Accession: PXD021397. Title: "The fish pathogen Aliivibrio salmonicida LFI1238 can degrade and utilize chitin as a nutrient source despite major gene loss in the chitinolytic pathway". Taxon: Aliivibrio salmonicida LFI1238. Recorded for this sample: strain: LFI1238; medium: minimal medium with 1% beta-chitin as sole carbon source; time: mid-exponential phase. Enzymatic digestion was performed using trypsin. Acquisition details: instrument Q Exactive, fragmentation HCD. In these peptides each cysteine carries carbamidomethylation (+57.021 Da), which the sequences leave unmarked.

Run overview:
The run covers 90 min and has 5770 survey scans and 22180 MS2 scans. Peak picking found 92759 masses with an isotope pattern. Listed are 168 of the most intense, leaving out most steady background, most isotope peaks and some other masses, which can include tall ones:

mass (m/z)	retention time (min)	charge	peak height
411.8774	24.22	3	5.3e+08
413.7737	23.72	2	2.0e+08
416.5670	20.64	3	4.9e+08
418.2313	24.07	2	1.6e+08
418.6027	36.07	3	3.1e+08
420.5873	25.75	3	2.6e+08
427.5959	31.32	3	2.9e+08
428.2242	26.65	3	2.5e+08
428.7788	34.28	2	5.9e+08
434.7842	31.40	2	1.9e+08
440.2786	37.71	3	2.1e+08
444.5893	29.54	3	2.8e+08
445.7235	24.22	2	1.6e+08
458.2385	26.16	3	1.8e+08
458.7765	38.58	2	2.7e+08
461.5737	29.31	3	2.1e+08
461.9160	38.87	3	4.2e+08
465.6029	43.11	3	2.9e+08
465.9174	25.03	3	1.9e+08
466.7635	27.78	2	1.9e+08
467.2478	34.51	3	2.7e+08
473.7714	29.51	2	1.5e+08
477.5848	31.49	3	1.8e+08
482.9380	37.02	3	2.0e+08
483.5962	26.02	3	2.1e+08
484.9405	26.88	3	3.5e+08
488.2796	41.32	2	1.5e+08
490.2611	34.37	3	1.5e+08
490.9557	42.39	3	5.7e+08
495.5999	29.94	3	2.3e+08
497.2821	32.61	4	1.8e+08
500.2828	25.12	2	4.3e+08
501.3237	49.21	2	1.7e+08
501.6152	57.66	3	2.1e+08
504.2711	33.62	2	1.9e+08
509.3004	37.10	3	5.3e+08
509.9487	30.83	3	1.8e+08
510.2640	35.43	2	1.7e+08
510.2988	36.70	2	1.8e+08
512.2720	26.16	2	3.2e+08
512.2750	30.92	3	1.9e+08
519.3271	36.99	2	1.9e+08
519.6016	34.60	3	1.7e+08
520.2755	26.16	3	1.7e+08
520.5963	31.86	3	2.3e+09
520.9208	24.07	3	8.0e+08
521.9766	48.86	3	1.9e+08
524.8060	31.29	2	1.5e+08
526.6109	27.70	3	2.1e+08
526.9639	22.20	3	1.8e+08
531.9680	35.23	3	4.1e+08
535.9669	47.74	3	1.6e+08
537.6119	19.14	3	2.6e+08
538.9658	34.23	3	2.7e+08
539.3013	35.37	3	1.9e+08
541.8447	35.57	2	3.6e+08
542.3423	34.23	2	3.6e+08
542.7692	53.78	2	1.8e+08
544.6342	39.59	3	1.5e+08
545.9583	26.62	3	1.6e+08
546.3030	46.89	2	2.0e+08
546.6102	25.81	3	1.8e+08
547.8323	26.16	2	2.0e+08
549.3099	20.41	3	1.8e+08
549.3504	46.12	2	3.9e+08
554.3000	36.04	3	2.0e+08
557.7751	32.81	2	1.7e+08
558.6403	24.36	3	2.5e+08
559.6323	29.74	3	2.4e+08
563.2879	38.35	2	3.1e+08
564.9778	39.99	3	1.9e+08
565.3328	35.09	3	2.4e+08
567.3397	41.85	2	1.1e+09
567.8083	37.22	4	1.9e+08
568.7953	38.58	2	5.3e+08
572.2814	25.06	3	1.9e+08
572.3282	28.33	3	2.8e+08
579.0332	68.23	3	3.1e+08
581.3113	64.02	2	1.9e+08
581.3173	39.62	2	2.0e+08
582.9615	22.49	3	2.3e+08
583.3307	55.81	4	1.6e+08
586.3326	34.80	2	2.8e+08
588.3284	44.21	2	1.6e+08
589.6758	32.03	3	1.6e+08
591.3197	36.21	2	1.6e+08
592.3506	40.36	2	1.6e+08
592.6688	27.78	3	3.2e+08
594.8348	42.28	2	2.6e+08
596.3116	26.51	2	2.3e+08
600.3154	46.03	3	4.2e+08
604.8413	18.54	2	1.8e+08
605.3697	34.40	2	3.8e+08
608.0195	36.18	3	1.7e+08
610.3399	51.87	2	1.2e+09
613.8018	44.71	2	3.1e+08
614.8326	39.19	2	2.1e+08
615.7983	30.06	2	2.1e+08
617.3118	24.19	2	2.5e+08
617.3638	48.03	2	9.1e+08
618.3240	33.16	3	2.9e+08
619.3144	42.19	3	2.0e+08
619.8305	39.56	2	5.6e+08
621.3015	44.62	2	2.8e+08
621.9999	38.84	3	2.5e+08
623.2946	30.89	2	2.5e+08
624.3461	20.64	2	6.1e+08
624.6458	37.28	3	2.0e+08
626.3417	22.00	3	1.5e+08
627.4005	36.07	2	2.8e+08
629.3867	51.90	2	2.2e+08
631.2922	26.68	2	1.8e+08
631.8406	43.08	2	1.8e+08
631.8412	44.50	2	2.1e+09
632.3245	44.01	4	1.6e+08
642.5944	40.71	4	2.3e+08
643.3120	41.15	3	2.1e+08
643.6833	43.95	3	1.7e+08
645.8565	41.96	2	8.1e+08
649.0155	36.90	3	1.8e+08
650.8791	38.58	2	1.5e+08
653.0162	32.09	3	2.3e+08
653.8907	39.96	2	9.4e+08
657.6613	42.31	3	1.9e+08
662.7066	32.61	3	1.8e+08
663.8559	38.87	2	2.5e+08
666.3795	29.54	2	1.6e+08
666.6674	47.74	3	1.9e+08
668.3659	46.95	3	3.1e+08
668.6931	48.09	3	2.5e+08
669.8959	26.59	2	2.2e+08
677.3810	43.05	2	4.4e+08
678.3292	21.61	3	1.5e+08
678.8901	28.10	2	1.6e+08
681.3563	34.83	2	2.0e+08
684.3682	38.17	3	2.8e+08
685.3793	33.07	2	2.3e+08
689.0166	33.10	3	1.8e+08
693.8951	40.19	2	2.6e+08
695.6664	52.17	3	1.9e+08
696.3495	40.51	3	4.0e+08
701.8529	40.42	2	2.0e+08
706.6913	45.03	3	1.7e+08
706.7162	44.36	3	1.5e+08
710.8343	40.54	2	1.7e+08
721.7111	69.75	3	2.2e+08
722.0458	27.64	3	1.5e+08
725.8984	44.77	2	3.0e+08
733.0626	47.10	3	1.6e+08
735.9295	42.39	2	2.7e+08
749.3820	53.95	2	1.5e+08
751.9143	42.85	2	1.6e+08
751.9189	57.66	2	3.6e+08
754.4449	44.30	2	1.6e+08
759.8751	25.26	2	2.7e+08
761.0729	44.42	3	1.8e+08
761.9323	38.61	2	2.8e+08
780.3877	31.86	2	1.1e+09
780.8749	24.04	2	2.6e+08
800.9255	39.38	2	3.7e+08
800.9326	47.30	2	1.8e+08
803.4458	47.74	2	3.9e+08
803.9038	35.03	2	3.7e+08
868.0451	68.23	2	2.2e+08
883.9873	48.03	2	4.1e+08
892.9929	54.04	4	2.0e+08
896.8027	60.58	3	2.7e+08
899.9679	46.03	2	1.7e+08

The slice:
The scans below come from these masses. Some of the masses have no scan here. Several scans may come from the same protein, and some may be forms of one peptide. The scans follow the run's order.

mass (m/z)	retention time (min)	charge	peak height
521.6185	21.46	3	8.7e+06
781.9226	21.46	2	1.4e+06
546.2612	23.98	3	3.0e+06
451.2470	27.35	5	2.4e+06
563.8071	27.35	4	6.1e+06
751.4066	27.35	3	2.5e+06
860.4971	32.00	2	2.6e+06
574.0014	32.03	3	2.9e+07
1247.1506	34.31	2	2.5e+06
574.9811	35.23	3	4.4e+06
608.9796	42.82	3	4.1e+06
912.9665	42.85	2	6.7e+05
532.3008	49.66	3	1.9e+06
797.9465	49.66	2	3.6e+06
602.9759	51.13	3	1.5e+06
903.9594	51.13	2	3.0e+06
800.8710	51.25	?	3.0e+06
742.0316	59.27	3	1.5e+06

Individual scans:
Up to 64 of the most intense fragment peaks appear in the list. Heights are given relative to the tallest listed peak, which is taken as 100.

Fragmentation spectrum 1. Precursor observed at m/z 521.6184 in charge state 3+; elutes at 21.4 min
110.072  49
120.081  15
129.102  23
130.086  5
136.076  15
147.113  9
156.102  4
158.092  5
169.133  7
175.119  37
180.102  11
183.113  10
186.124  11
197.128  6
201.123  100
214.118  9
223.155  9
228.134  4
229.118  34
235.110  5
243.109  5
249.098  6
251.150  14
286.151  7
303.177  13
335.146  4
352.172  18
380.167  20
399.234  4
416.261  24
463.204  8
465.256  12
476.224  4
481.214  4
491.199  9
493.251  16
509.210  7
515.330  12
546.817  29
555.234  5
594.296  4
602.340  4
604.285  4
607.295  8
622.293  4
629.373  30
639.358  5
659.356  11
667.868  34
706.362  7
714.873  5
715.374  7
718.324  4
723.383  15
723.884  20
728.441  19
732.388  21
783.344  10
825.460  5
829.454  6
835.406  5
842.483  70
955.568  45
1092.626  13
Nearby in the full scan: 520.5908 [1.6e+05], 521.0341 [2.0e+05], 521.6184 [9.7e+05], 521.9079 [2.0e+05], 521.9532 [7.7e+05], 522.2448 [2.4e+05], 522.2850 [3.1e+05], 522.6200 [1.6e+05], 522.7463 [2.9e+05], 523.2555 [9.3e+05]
Call: VEGGQHLNVNVLQR
Estimated probability: 99%
From: Autonomous glycyl radical cofactor (grcA, B6EKY5)
Peak annotations: imm(H) 110.072, y1-NH3 158.092, y1 175.119, internal-NV-CO 186.124, a2 201.123, internal-NV 214.118, internal-HL-CO 223.155, internal-LN 228.134, b2 229.118, internal-GGQ 243.109, internal-HL 251.150, y2-NH3 286.151, y2 303.177, internal-GGQH 380.167, y3-NH3 399.234, y3 416.261, internal-QHLN 493.251, y4 515.330, y9++ 546.817, y5 629.373, y11++ 639.358, y12-NH3++ 659.356, y12++ 667.868, y13-H2O++ 723.383, y13-H2O++ 13C 723.884, y6 728.441, y13++ 732.388, y7-NH3 825.460, b8 835.406, y7 842.483, y8 955.568, y9 1092.626

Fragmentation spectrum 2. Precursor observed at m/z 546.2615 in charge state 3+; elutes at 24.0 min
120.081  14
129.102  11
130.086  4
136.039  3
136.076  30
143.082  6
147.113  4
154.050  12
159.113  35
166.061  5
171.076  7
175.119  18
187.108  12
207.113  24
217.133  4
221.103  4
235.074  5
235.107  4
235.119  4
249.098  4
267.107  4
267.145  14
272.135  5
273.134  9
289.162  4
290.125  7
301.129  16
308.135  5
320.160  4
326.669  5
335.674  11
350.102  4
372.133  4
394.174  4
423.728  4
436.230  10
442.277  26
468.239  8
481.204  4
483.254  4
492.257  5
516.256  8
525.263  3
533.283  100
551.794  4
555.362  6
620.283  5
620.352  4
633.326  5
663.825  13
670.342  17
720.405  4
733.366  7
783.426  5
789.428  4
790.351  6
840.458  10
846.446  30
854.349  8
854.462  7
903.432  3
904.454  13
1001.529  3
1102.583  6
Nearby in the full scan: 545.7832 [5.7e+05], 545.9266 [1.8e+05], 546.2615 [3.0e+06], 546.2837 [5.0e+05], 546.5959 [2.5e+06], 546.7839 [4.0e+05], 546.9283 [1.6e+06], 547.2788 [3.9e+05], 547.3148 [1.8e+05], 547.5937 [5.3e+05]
Call: SM[+15.9949]HYTFAIHPFNR
Estimated probability: 99%
From: Succinylglutamate desuccinylase (astE, B6EN05)
Peak annotations: imm(F) 120.081, imm(Y) 136.076, b2-CH4SO 171.076, y1 175.119, b2 235.074, internal-HP 235.119, y4++ 267.145, y2-NH3 272.135, internal-HY-CO 273.134, y2 289.162, internal-HY 301.129, b3-CH4SO 308.135, internal-TFA 320.160, y5++ 335.674, b3 372.133, y3 436.230, y11+++ 468.239, y4-NH3 516.256, y4 533.283, y9++ 551.794, y10++ 633.326, y5 670.342, y6 783.426, b7-CH4SO 790.351, b7 854.349, y7 854.462, b8-CH4SO 903.432, y8 1001.529, y9 1102.583
Apparently also in the isolation window: SVDSM[+15.9949]IPIGR (2+, m/z 545.78): b2 187.108, y4 442.277, y5 555.362, y7 789.428, y8 904.454

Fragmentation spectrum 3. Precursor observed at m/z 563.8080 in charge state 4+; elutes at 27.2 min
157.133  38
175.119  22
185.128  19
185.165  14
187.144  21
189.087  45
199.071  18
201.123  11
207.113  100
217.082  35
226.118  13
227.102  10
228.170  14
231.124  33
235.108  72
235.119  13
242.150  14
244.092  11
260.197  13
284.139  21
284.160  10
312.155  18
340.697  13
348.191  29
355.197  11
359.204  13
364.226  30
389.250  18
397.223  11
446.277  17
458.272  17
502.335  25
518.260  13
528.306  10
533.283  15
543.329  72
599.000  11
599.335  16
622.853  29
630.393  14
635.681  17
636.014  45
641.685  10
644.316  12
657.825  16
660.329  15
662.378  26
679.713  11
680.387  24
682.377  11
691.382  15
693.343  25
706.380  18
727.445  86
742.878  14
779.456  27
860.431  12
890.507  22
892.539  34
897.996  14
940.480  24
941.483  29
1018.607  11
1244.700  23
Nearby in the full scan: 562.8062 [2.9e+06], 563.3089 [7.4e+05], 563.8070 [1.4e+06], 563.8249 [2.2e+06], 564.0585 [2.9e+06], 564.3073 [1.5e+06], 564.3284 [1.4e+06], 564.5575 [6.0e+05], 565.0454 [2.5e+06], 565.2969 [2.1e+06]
Call: DTLQDAVKHPEKYPQLTIR
Estimated probability: 99%
From: Autonomous glycyl radical cofactor (grcA, B6EKY5)
Peak annotations: y1 175.119, a2 189.087, b2-H2O 199.071, b2 217.082, b3-H2O 312.155, internal-PEK 355.197, y6++ 364.226, y3 389.250, y4 502.335, internal-PEKY 518.260, y15+++ 599.000, y15+++ 13C 599.335, y10++ 622.853, y5 630.393, y16+++ 641.685, y11-H2O++ 682.377, y11++ 691.382, y6 727.445, y7 890.507, y15++ 897.996, y8 1018.607, y10 1244.700
Apparently also in the isolation window: AYLVHPWLK (2+, m/z 563.82): b2 235.108, y2 260.197, b3 348.191, y3 446.277, y4 543.329, y5 680.387, y6 779.456, y7 892.539

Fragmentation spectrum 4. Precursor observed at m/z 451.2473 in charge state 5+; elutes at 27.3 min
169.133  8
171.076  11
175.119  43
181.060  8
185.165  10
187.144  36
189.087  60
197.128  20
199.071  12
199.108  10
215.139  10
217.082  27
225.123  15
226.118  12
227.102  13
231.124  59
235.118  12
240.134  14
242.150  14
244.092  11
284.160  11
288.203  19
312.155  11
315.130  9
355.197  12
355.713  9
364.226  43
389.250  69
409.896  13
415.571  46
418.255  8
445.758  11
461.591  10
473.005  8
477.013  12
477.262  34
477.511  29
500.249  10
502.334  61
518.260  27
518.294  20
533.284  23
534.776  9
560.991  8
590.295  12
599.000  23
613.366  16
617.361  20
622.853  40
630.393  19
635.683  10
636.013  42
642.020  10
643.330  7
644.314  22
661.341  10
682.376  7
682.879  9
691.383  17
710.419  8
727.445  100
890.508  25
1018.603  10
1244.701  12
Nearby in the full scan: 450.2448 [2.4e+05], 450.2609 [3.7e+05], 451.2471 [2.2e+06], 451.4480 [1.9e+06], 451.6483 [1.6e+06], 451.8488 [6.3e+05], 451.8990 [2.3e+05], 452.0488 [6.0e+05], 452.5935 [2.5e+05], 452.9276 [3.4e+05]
The same neutral mass as scan 3, at another charge and at about the same time. Recurring here: that scan's y6, y6++, y7, y8, y10, y10++, y11++ and y15+++.
Call: DTLQDAVKHPEKYPQLTIR
Estimated probability: 99%
From: Autonomous glycyl radical cofactor (grcA, B6EKY5)
Peak annotations: y1 175.119, internal-TL-CO 187.144, a2 189.087, internal-TL-H2O 197.128, b2-H2O 199.071, internal-PE-CO 199.108, internal-TL 215.139, b2 217.082, internal-PQ 226.118, internal-PE 227.102, internal-HP 235.118, internal-LQ 242.150, internal-QD 244.092, y2 288.203, b3-H2O 312.155, internal-QDA 315.130, internal-PEK 355.197, y6-NH3++ 355.713, y6++ 364.226, y3 389.250, y10+++ 415.571, y7++ 445.758, y4 502.334, internal-PEKY 518.260, y15+++ 599.000, y5-NH3 613.366, y10++ 622.853, y5 630.393, y11-H2O++ 682.376, y11-H2O++ 13C 682.879, y11++ 691.383, y6-NH3 710.419, y6 727.445, y7 890.508, y8 1018.603, y10 1244.701

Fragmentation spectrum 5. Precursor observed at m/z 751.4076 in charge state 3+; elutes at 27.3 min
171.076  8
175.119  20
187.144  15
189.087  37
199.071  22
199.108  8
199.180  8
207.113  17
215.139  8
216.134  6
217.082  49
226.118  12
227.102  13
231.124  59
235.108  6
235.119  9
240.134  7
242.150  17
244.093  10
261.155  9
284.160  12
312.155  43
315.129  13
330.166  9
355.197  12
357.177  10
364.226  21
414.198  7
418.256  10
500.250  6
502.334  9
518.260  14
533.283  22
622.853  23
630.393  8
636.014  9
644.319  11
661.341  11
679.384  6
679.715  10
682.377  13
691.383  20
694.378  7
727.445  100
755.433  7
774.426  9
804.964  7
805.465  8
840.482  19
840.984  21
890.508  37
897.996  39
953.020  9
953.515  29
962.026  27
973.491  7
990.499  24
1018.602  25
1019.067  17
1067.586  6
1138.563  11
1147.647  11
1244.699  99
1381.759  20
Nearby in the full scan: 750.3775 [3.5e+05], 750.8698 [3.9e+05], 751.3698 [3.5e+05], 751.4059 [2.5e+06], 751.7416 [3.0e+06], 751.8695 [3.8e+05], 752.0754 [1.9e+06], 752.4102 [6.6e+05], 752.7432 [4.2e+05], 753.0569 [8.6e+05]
The same neutral mass as scan 4, at another charge and at about the same time. Recurring here: scan 4's y5, y6, y6++, y7, y8, y10, y10++ and y11++.
Call: DTLQDAVKHPEKYPQLTIR
Estimated probability: 99%
From: Autonomous glycyl radical cofactor (grcA, B6EKY5)
Peak annotations: y1 175.119, internal-TL-CO 187.144, a2 189.087, b2-H2O 199.071, internal-PE-CO 199.108, internal-TL 215.139, b2 217.082, internal-PQ 226.118, internal-PE 227.102, internal-HP 235.119, internal-LQ 242.150, internal-QD 244.093, b3-H2O 312.155, internal-QDA 315.129, b3 330.166, internal-PEK 355.197, internal-LQD 357.177, y6++ 364.226, internal-QDAV 414.198, y4 502.334, internal-PEKY 518.260, y10++ 622.853, y5 630.393, y17+++ 679.384, y17+++ 13C 679.715, y11-H2O++ 682.377, y11++ 691.383, y6 727.445, y12++ 755.433, y13++ 804.964, y13++ 13C 805.465, y14++ 840.482, y14++ 13C 840.984, y7 890.508, y15++ 897.996, y16-H2O++ 953.020, y16-NH3++ 953.515, y16++ 962.026, b9-H2O 990.499, y8 1018.602, y9 1147.647, y10 1244.699, y11 1381.759

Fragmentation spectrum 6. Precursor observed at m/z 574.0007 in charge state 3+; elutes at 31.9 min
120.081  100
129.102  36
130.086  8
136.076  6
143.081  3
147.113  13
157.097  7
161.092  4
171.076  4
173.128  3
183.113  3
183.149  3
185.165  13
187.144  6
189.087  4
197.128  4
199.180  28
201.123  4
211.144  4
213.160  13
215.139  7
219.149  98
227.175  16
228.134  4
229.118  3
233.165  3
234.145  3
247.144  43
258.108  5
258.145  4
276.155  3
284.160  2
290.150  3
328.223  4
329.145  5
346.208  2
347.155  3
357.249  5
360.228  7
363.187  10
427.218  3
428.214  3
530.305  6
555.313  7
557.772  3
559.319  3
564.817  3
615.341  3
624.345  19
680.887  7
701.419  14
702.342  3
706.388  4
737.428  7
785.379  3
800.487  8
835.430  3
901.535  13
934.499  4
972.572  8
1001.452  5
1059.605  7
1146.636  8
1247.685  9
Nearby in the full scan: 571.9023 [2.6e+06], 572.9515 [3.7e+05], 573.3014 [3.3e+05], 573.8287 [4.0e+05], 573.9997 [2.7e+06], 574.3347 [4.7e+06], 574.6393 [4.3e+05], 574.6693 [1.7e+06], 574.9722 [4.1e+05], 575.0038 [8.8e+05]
Call: FVLLTSSATVKPLSEK
Estimated probability: 99%
From: Isoleucine--tRNA ligase (ileS, B6EMY6)
Peak annotations: imm(F) 120.081, y1-H2O 129.102, y1-NH3 130.086, y1 147.113, internal-TS-CO 161.092, internal-TS-H2O 171.076, internal-TV-CO 173.128, internal-TV-H2O 183.113, internal-PL-CO 183.149, internal-VL-CO 185.165, internal-LT-CO 187.144, internal-TS 189.087, internal-LT-H2O 197.128, internal-LL-CO 199.180, internal-TV 201.123, internal-PL 211.144, internal-VL 213.160, internal-LT 215.139, a2 219.149, internal-LL 227.175, b2 247.144, y2-H2O 258.145, y2 276.155, internal-LLT 328.223, internal-TSSA 347.155, b3 360.228, y3 363.187, internal-PLSE 427.218, y10++ 530.305, y5-H2O 555.313, y11-H2O++ 564.817, y12-H2O++ 615.341, y12++ 624.345, y13++ 680.887, y6 701.419, y14++ 737.428, y7 800.487, y8 901.535, y9 972.572, y10 1059.605, y11 1146.636, y12 1247.685

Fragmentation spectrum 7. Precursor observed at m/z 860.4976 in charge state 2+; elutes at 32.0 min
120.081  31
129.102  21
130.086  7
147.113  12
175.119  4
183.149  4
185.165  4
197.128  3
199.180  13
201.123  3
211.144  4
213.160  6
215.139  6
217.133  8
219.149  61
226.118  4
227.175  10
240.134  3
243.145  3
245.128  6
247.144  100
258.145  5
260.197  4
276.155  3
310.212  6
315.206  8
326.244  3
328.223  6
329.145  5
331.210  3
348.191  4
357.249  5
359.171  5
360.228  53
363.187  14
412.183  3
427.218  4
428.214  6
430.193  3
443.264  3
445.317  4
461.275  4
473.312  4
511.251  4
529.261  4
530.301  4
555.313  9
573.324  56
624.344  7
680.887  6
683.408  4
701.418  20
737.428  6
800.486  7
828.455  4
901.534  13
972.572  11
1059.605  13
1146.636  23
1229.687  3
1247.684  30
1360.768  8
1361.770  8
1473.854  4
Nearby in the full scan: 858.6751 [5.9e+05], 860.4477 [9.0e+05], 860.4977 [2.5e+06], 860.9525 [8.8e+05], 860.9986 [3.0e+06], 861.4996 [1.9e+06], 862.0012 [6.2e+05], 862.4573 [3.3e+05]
Same neutral mass as scan 6, at another charge and at about the same time. The peaks in common include that scan's y9, y10, y10++, y11, y12, y12++, y13++ and y14++.
Call: FVLLTSSATVKPLSEK
Estimated probability: 99%
From: Isoleucine--tRNA ligase (ileS, B6EMY6)
Peak annotations: imm(F) 120.081, y1-H2O 129.102, y1-NH3 130.086, y1 147.113, internal-PL-CO 183.149, internal-VL-CO 185.165, internal-LT-H2O 197.128, internal-LL-CO 199.180, internal-TV 201.123, internal-PL 211.144, internal-VL 213.160, internal-LT 215.139, a2 219.149, internal-LL 227.175, b2 247.144, y2-H2O 258.145, y2 276.155, internal-LLT-H2O 310.212, internal-VLL 326.244, internal-LLT 328.223, b3 360.228, y3 363.187, internal-PLSE 427.218, a4 445.317, b4 473.312, y10++ 530.301, y5-H2O 555.313, y5 573.324, y12++ 624.344, y13++ 680.887, y6-H2O 683.408, y6 701.418, y14++ 737.428, y7 800.486, y8 901.534, y9 972.572, y10 1059.605, y11 1146.636, y12 1247.684, y13 1360.768, y13 13C 1361.770, y14 1473.854

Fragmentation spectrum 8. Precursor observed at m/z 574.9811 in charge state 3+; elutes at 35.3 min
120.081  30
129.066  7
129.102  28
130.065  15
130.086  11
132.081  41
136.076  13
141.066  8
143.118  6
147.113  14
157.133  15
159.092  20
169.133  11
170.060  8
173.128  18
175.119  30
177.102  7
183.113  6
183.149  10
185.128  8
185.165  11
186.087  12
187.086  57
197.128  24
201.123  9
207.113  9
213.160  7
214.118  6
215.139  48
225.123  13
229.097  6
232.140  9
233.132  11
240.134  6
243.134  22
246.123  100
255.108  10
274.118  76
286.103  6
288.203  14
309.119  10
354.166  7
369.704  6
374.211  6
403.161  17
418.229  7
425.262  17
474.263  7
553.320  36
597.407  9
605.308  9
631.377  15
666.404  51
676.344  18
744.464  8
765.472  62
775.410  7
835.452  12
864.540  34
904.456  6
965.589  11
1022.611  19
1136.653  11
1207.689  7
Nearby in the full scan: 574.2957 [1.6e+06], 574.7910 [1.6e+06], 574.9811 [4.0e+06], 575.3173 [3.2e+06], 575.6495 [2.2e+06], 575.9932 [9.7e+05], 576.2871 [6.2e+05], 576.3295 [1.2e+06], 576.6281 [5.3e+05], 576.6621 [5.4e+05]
Call: SWELANGTVVIQHIR
Estimated probability: 99%
From: Succinylglutamate desuccinylase (astE, B6EN05)
Peak annotations: internal-LA-CO 157.133, imm(W) 159.092, internal-TV-CO 173.128, y1 175.119, internal-TV-H2O 183.113, internal-LA 185.128, internal-VI-CO 185.165, internal-AN 186.087, internal-TV 201.123, internal-VI 213.160, a2 246.123, b2 274.118, y2 288.203, b3 403.161, y3 425.262, y4 553.320, y5 666.404, y6 765.472, y7 864.540, y8 965.589, y9 1022.611, y10 1136.653, y11 1207.689
Apparently also in the isolation window: ELEVAMLEGR (2+, m/z 573.79): y2 232.140, b2 243.134, y4 474.263, y5 605.308, y6 676.344, y7 775.410, y8 904.456

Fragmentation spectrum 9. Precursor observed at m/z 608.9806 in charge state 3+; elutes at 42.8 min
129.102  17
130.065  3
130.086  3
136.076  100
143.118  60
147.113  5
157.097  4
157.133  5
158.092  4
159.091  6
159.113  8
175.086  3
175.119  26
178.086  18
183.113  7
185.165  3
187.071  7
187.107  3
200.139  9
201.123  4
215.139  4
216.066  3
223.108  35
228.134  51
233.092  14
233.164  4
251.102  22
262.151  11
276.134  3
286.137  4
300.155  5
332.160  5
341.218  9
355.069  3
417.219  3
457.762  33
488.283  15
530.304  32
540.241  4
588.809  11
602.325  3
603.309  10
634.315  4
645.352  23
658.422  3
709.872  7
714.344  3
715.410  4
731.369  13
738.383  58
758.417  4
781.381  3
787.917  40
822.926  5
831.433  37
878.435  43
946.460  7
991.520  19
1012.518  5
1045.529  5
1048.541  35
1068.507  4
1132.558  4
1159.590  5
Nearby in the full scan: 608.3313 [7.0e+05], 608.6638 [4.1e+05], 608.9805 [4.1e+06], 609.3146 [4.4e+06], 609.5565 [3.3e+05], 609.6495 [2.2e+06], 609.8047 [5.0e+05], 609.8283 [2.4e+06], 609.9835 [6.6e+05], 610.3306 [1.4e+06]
Call: YSVGEIFDRIDLNQR
Estimated probability: 99%
From: Chromosome partition protein MukF (mukF, B6ERZ9)
Peak annotations: internal-VG-CO 129.102, imm(Y) 136.076, internal-VG 157.097, y1-NH3 158.092, internal-SV-CO 159.113, y1 175.119, internal-GE 187.071, internal-SV 187.107, internal-LN-CO 200.139, a2 223.108, internal-LN 228.134, b2-H2O 233.092, b2 251.102, internal-VGE 286.137, internal-GEI 300.155, b3-H2O 332.160, y3 417.219, y7++ 457.762, y4 530.304, y9++ 588.809, precursor-NH3+++ 603.309, y10++ 645.352, y11++ 709.872, y12++ 738.383, y6 758.417, y13++ 787.917, y14-NH3++ 822.926, y14++ 831.433, y8-NH3 1012.518, y9-NH3 1159.590

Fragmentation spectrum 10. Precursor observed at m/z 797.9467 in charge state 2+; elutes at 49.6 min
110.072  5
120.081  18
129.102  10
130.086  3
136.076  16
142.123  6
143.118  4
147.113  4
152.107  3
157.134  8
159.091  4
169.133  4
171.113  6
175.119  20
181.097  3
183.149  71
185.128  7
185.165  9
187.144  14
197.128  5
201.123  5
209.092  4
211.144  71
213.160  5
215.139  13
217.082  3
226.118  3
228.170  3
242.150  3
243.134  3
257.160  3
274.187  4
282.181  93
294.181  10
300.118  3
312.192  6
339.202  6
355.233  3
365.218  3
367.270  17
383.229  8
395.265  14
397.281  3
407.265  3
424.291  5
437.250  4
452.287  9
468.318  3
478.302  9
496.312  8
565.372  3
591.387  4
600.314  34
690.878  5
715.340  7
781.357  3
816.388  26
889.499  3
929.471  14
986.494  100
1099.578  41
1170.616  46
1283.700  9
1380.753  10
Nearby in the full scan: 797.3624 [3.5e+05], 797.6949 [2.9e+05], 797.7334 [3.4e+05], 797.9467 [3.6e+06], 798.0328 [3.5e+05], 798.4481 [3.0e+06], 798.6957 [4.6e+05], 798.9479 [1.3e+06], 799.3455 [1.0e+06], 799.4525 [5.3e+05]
Call: LTPLAIGITDYYVR
Estimated probability: 99%
From: Chromosome partition protein MukF (mukF, B6ERZ9)
Peak annotations: imm(Y) 136.076, internal-IG-CO 143.118, internal-LA-CO 157.134, internal-IG 171.113, y1 175.119, internal-PL-CO 183.149, internal-LA 185.128, a2 187.144, b2-H2O 197.128, internal-PL 211.144, b2 215.139, internal-TD 217.082, internal-AIG 242.150, y2-NH3 257.160, y2 274.187, internal-PLA 282.181, b3-H2O 294.181, b3 312.192, internal-LAIG 355.233, internal-TPLA 383.229, internal-PLAI 395.265, b4-H2O 407.265, y3 437.250, internal-PLAIG 452.287, a5 468.318, b5-H2O 478.302, b5 496.312, internal-PLAIGI 565.372, b6-H2O 591.387, y4 600.314, y12++ 690.878, y5 715.340, y6 816.388, y7 929.471, y8 986.494, y9 1099.578, y10 1170.616, y11 1283.700, y12 1380.753

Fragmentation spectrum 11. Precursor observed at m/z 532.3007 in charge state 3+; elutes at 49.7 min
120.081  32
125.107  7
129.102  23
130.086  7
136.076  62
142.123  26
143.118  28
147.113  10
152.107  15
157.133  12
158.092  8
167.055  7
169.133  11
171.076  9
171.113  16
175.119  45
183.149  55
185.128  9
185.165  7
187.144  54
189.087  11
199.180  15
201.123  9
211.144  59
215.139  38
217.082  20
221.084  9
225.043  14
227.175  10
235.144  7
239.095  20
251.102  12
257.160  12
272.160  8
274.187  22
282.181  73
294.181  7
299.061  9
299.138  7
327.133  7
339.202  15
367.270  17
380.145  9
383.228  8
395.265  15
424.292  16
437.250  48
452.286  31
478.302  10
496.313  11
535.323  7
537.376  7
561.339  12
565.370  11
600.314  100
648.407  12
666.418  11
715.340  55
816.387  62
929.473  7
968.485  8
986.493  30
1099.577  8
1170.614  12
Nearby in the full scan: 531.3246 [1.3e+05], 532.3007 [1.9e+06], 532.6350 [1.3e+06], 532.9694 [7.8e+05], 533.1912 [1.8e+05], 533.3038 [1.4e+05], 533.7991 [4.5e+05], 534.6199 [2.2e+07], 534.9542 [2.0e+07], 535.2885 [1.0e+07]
Same neutral mass as scan 10, at another charge and at about the same time. The peaks in common include scan 10's y3, y4, y5, y6, y7, y8, y9 and y10.
Call: LTPLAIGITDYYVR
Estimated probability: 99%
From: Chromosome partition protein MukF (mukF, B6ERZ9)
Peak annotations: imm(Y) 136.076, internal-IG-CO 143.118, internal-LA-CO 157.133, y1-NH3 158.092, internal-IG 171.113, y1 175.119, internal-PL-CO 183.149, internal-LA 185.128, a2 187.144, internal-TD-CO 189.087, internal-PL 211.144, b2 215.139, internal-TD 217.082, y2-NH3 257.160, internal-GIT 272.160, y2 274.187, internal-PLA 282.181, b3-H2O 294.181, internal-YY-CO 299.138, internal-YY 327.133, internal-TDY 380.145, internal-TPLA 383.228, internal-PLAI 395.265, y3 437.250, internal-PLAIG 452.286, b5-H2O 478.302, b5 496.313, internal-PLAIGI 565.370, y4 600.314, b7-H2O 648.407, b7 666.418, y5 715.340, y6 816.387, y7 929.473, y8-H2O 968.485, y8 986.493, y9 1099.577, y10 1170.614

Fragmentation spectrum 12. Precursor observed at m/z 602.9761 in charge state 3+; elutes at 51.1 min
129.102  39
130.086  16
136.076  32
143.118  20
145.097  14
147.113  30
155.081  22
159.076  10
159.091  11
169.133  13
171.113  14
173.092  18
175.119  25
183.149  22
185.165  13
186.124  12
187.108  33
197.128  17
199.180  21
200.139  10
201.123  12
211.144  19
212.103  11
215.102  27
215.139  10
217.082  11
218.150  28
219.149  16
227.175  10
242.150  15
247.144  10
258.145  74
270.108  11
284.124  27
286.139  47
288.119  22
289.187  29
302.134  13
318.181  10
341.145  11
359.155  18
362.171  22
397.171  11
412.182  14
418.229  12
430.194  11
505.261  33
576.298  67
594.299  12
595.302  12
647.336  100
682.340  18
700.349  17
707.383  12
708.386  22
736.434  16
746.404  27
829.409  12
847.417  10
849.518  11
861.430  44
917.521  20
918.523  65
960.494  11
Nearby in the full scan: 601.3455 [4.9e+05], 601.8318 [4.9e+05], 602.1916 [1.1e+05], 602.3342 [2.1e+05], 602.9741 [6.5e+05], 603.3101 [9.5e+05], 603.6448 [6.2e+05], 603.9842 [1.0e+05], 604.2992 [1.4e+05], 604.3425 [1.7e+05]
Call: ATELDGLFVDVAASEAAK
Estimated probability: 99%
From: Isoleucine--tRNA ligase (ileS, B6EMY6)
Peak annotations: y1-H2O 129.102, y1-NH3 130.086, y3++ 145.097, y1 147.113, b2-H2O 155.081, b2 173.092, y2-H2O 200.139, y2-NH3 201.123, y2 218.150, internal-VAA 242.150, internal-ASE-H2O 270.108, b3-H2O 284.124, internal-LDG 286.139, internal-ASE 288.119, y3 289.187, b3 302.134, internal-GLF 318.181, internal-AASE 359.155, internal-FVD 362.171, y4 418.229, y5 505.261, y6 576.298, y7 647.336, b7-H2O 682.340, b7 700.349, y8 746.404, b8-H2O 829.409, b8 847.417, y9 861.430, y10 960.494

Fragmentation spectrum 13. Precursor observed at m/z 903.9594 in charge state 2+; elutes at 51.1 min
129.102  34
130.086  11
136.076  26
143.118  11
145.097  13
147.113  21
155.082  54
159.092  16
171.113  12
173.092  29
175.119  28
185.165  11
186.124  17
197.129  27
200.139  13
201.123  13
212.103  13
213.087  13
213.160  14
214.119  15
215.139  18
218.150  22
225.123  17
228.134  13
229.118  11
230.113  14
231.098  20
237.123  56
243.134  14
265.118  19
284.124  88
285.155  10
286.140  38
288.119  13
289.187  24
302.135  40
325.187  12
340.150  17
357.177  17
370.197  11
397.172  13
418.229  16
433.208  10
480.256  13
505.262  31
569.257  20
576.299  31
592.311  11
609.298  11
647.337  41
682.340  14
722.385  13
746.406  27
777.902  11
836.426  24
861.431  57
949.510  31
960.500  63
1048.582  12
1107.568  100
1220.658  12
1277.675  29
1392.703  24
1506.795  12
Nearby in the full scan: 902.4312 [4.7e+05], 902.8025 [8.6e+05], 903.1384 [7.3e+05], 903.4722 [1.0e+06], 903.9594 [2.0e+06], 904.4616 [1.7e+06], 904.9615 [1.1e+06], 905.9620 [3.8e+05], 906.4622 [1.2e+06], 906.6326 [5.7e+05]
The same neutral mass as scan 12, at another charge and at about the same time. Recurring here: that scan's y3, y4, y5, y6, y7, y8, y9 and y10.
Call: ATELDGLFVDVAASEAAK
Estimated probability: 99%
From: Isoleucine--tRNA ligase (ileS, B6EMY6)
Peak annotations: y1-H2O 129.102, y1-NH3 130.086, internal-GL-CO 143.118, a2 145.097, y1 147.113, b2-H2O 155.082, internal-GL 171.113, b2 173.092, y2-H2O 200.139, y2-NH3 201.123, internal-AAS-H2O 212.103, internal-TE-H2O 213.087, internal-EL-CO 215.139, y2 218.150, internal-EL-H2O 225.123, internal-LD 229.118, internal-AAS 230.113, internal-TE 231.098, internal-EL 243.134, b3-H2O 284.124, internal-LDG 286.140, internal-ASE 288.119, y3 289.187, b3 302.135, internal-DVAA 357.177, y4 418.229, internal-DGLF 433.208, y5 505.262, b6-H2O 569.257, y6 576.299, y7 647.337, b7-H2O 682.340, y8 746.406, y9 861.431, y10 960.500, y11 1107.568, y12 1220.658, y13 1277.675, y14 1392.703

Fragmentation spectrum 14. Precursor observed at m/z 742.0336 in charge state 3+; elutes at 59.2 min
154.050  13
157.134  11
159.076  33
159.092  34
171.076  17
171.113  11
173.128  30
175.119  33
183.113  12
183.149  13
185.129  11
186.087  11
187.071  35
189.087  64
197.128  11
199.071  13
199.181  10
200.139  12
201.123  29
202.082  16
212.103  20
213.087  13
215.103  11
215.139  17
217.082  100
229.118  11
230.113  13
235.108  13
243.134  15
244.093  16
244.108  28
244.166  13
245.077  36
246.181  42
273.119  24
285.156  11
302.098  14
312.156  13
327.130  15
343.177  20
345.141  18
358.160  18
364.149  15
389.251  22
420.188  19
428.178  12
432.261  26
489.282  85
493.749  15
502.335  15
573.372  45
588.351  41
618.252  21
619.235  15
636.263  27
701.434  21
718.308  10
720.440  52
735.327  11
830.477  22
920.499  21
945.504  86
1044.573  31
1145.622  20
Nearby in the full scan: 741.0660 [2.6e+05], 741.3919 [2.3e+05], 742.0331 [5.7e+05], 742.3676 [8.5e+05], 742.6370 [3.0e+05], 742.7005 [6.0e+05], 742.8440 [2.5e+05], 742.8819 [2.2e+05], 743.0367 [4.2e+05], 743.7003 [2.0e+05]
Call: SEFSNAVTDQTVDELVGWVK
Estimated probability: 99%
From: Chromosome partition protein MukF (mukF, B6ERZ9)
Peak annotations: imm(W) 159.092, internal-AV 171.113, internal-VT-CO 173.128, internal-VT-H2O 183.113, internal-NA 186.087, a2 189.087, b2-H2O 199.071, internal-VT 201.123, internal-SN 202.082, internal-QT-H2O 212.103, internal-VD 215.103, internal-EL-CO 215.139, b2 217.082, internal-QT 230.113, internal-FS 235.108, internal-EL 243.134, internal-DQ 244.093, internal-GW 244.108, internal-DE 245.077, y2 246.181, internal-SNA 273.119, internal-NAV 285.156, internal-TDQ-H2O 327.130, internal-VGW 343.177, internal-TDQ 345.141, internal-DEL 358.160, b3 364.149, internal-FSNA 420.188, y3 432.261, y4 489.282, y5 588.351, b6-H2O 618.252, b6-NH3 619.235, b6 636.263, y6 701.434, b7-NH3 718.308, b7 735.327, y7 830.477, y8 945.504, y9 1044.573, y10 1145.622

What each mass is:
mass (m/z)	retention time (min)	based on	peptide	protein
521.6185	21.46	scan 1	VEGGQHLNVNVLQR	grcA
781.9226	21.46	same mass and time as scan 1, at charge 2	VEGGQHLNVNVLQR	grcA
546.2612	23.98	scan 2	SM[+15.9949]HYTFAIHPFNR	astE
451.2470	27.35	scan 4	DTLQDAVKHPEKYPQLTIR	grcA
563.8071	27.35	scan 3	DTLQDAVKHPEKYPQLTIR	grcA
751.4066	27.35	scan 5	DTLQDAVKHPEKYPQLTIR	grcA
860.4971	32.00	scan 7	FVLLTSSATVKPLSEK	ileS
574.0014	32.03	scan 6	FVLLTSSATVKPLSEK	ileS
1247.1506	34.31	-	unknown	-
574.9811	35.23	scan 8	SWELANGTVVIQHIR	astE
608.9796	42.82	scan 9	YSVGEIFDRIDLNQR	mukF
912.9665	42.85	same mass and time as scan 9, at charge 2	YSVGEIFDRIDLNQR	mukF
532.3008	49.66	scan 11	LTPLAIGITDYYVR	mukF
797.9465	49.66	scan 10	LTPLAIGITDYYVR	mukF
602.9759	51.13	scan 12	ATELDGLFVDVAASEAAK	ileS
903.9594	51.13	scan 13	ATELDGLFVDVAASEAAK	ileS
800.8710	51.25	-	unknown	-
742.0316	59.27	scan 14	SEFSNAVTDQTVDELVGWVK	mukF

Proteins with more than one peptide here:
- Scans 1, 3, 4 and 5: 2 peptides of Autonomous glycyl radical cofactor (grcA, B6EKY5). These scans cover residues 65-97 of its 125 residues.
- Scans 2 and 8: 2 peptides of Succinylglutamate desuccinylase (astE, B6EN05). These scans cover residues 21-35 and 157-169 of its 337 residues.
- Scans 6, 7, 12 and 13: 2 peptides of Isoleucine--tRNA ligase (ileS, B6EMY6). These scans cover residues 876-891 and 897-914 of its 952 residues.
- Scans 9, 10, 11 and 14: 3 peptides of Chromosome partition protein MukF (mukF, B6ERZ9). These scans cover residues 2-21, 108-121 and 167-181 of its 445 residues.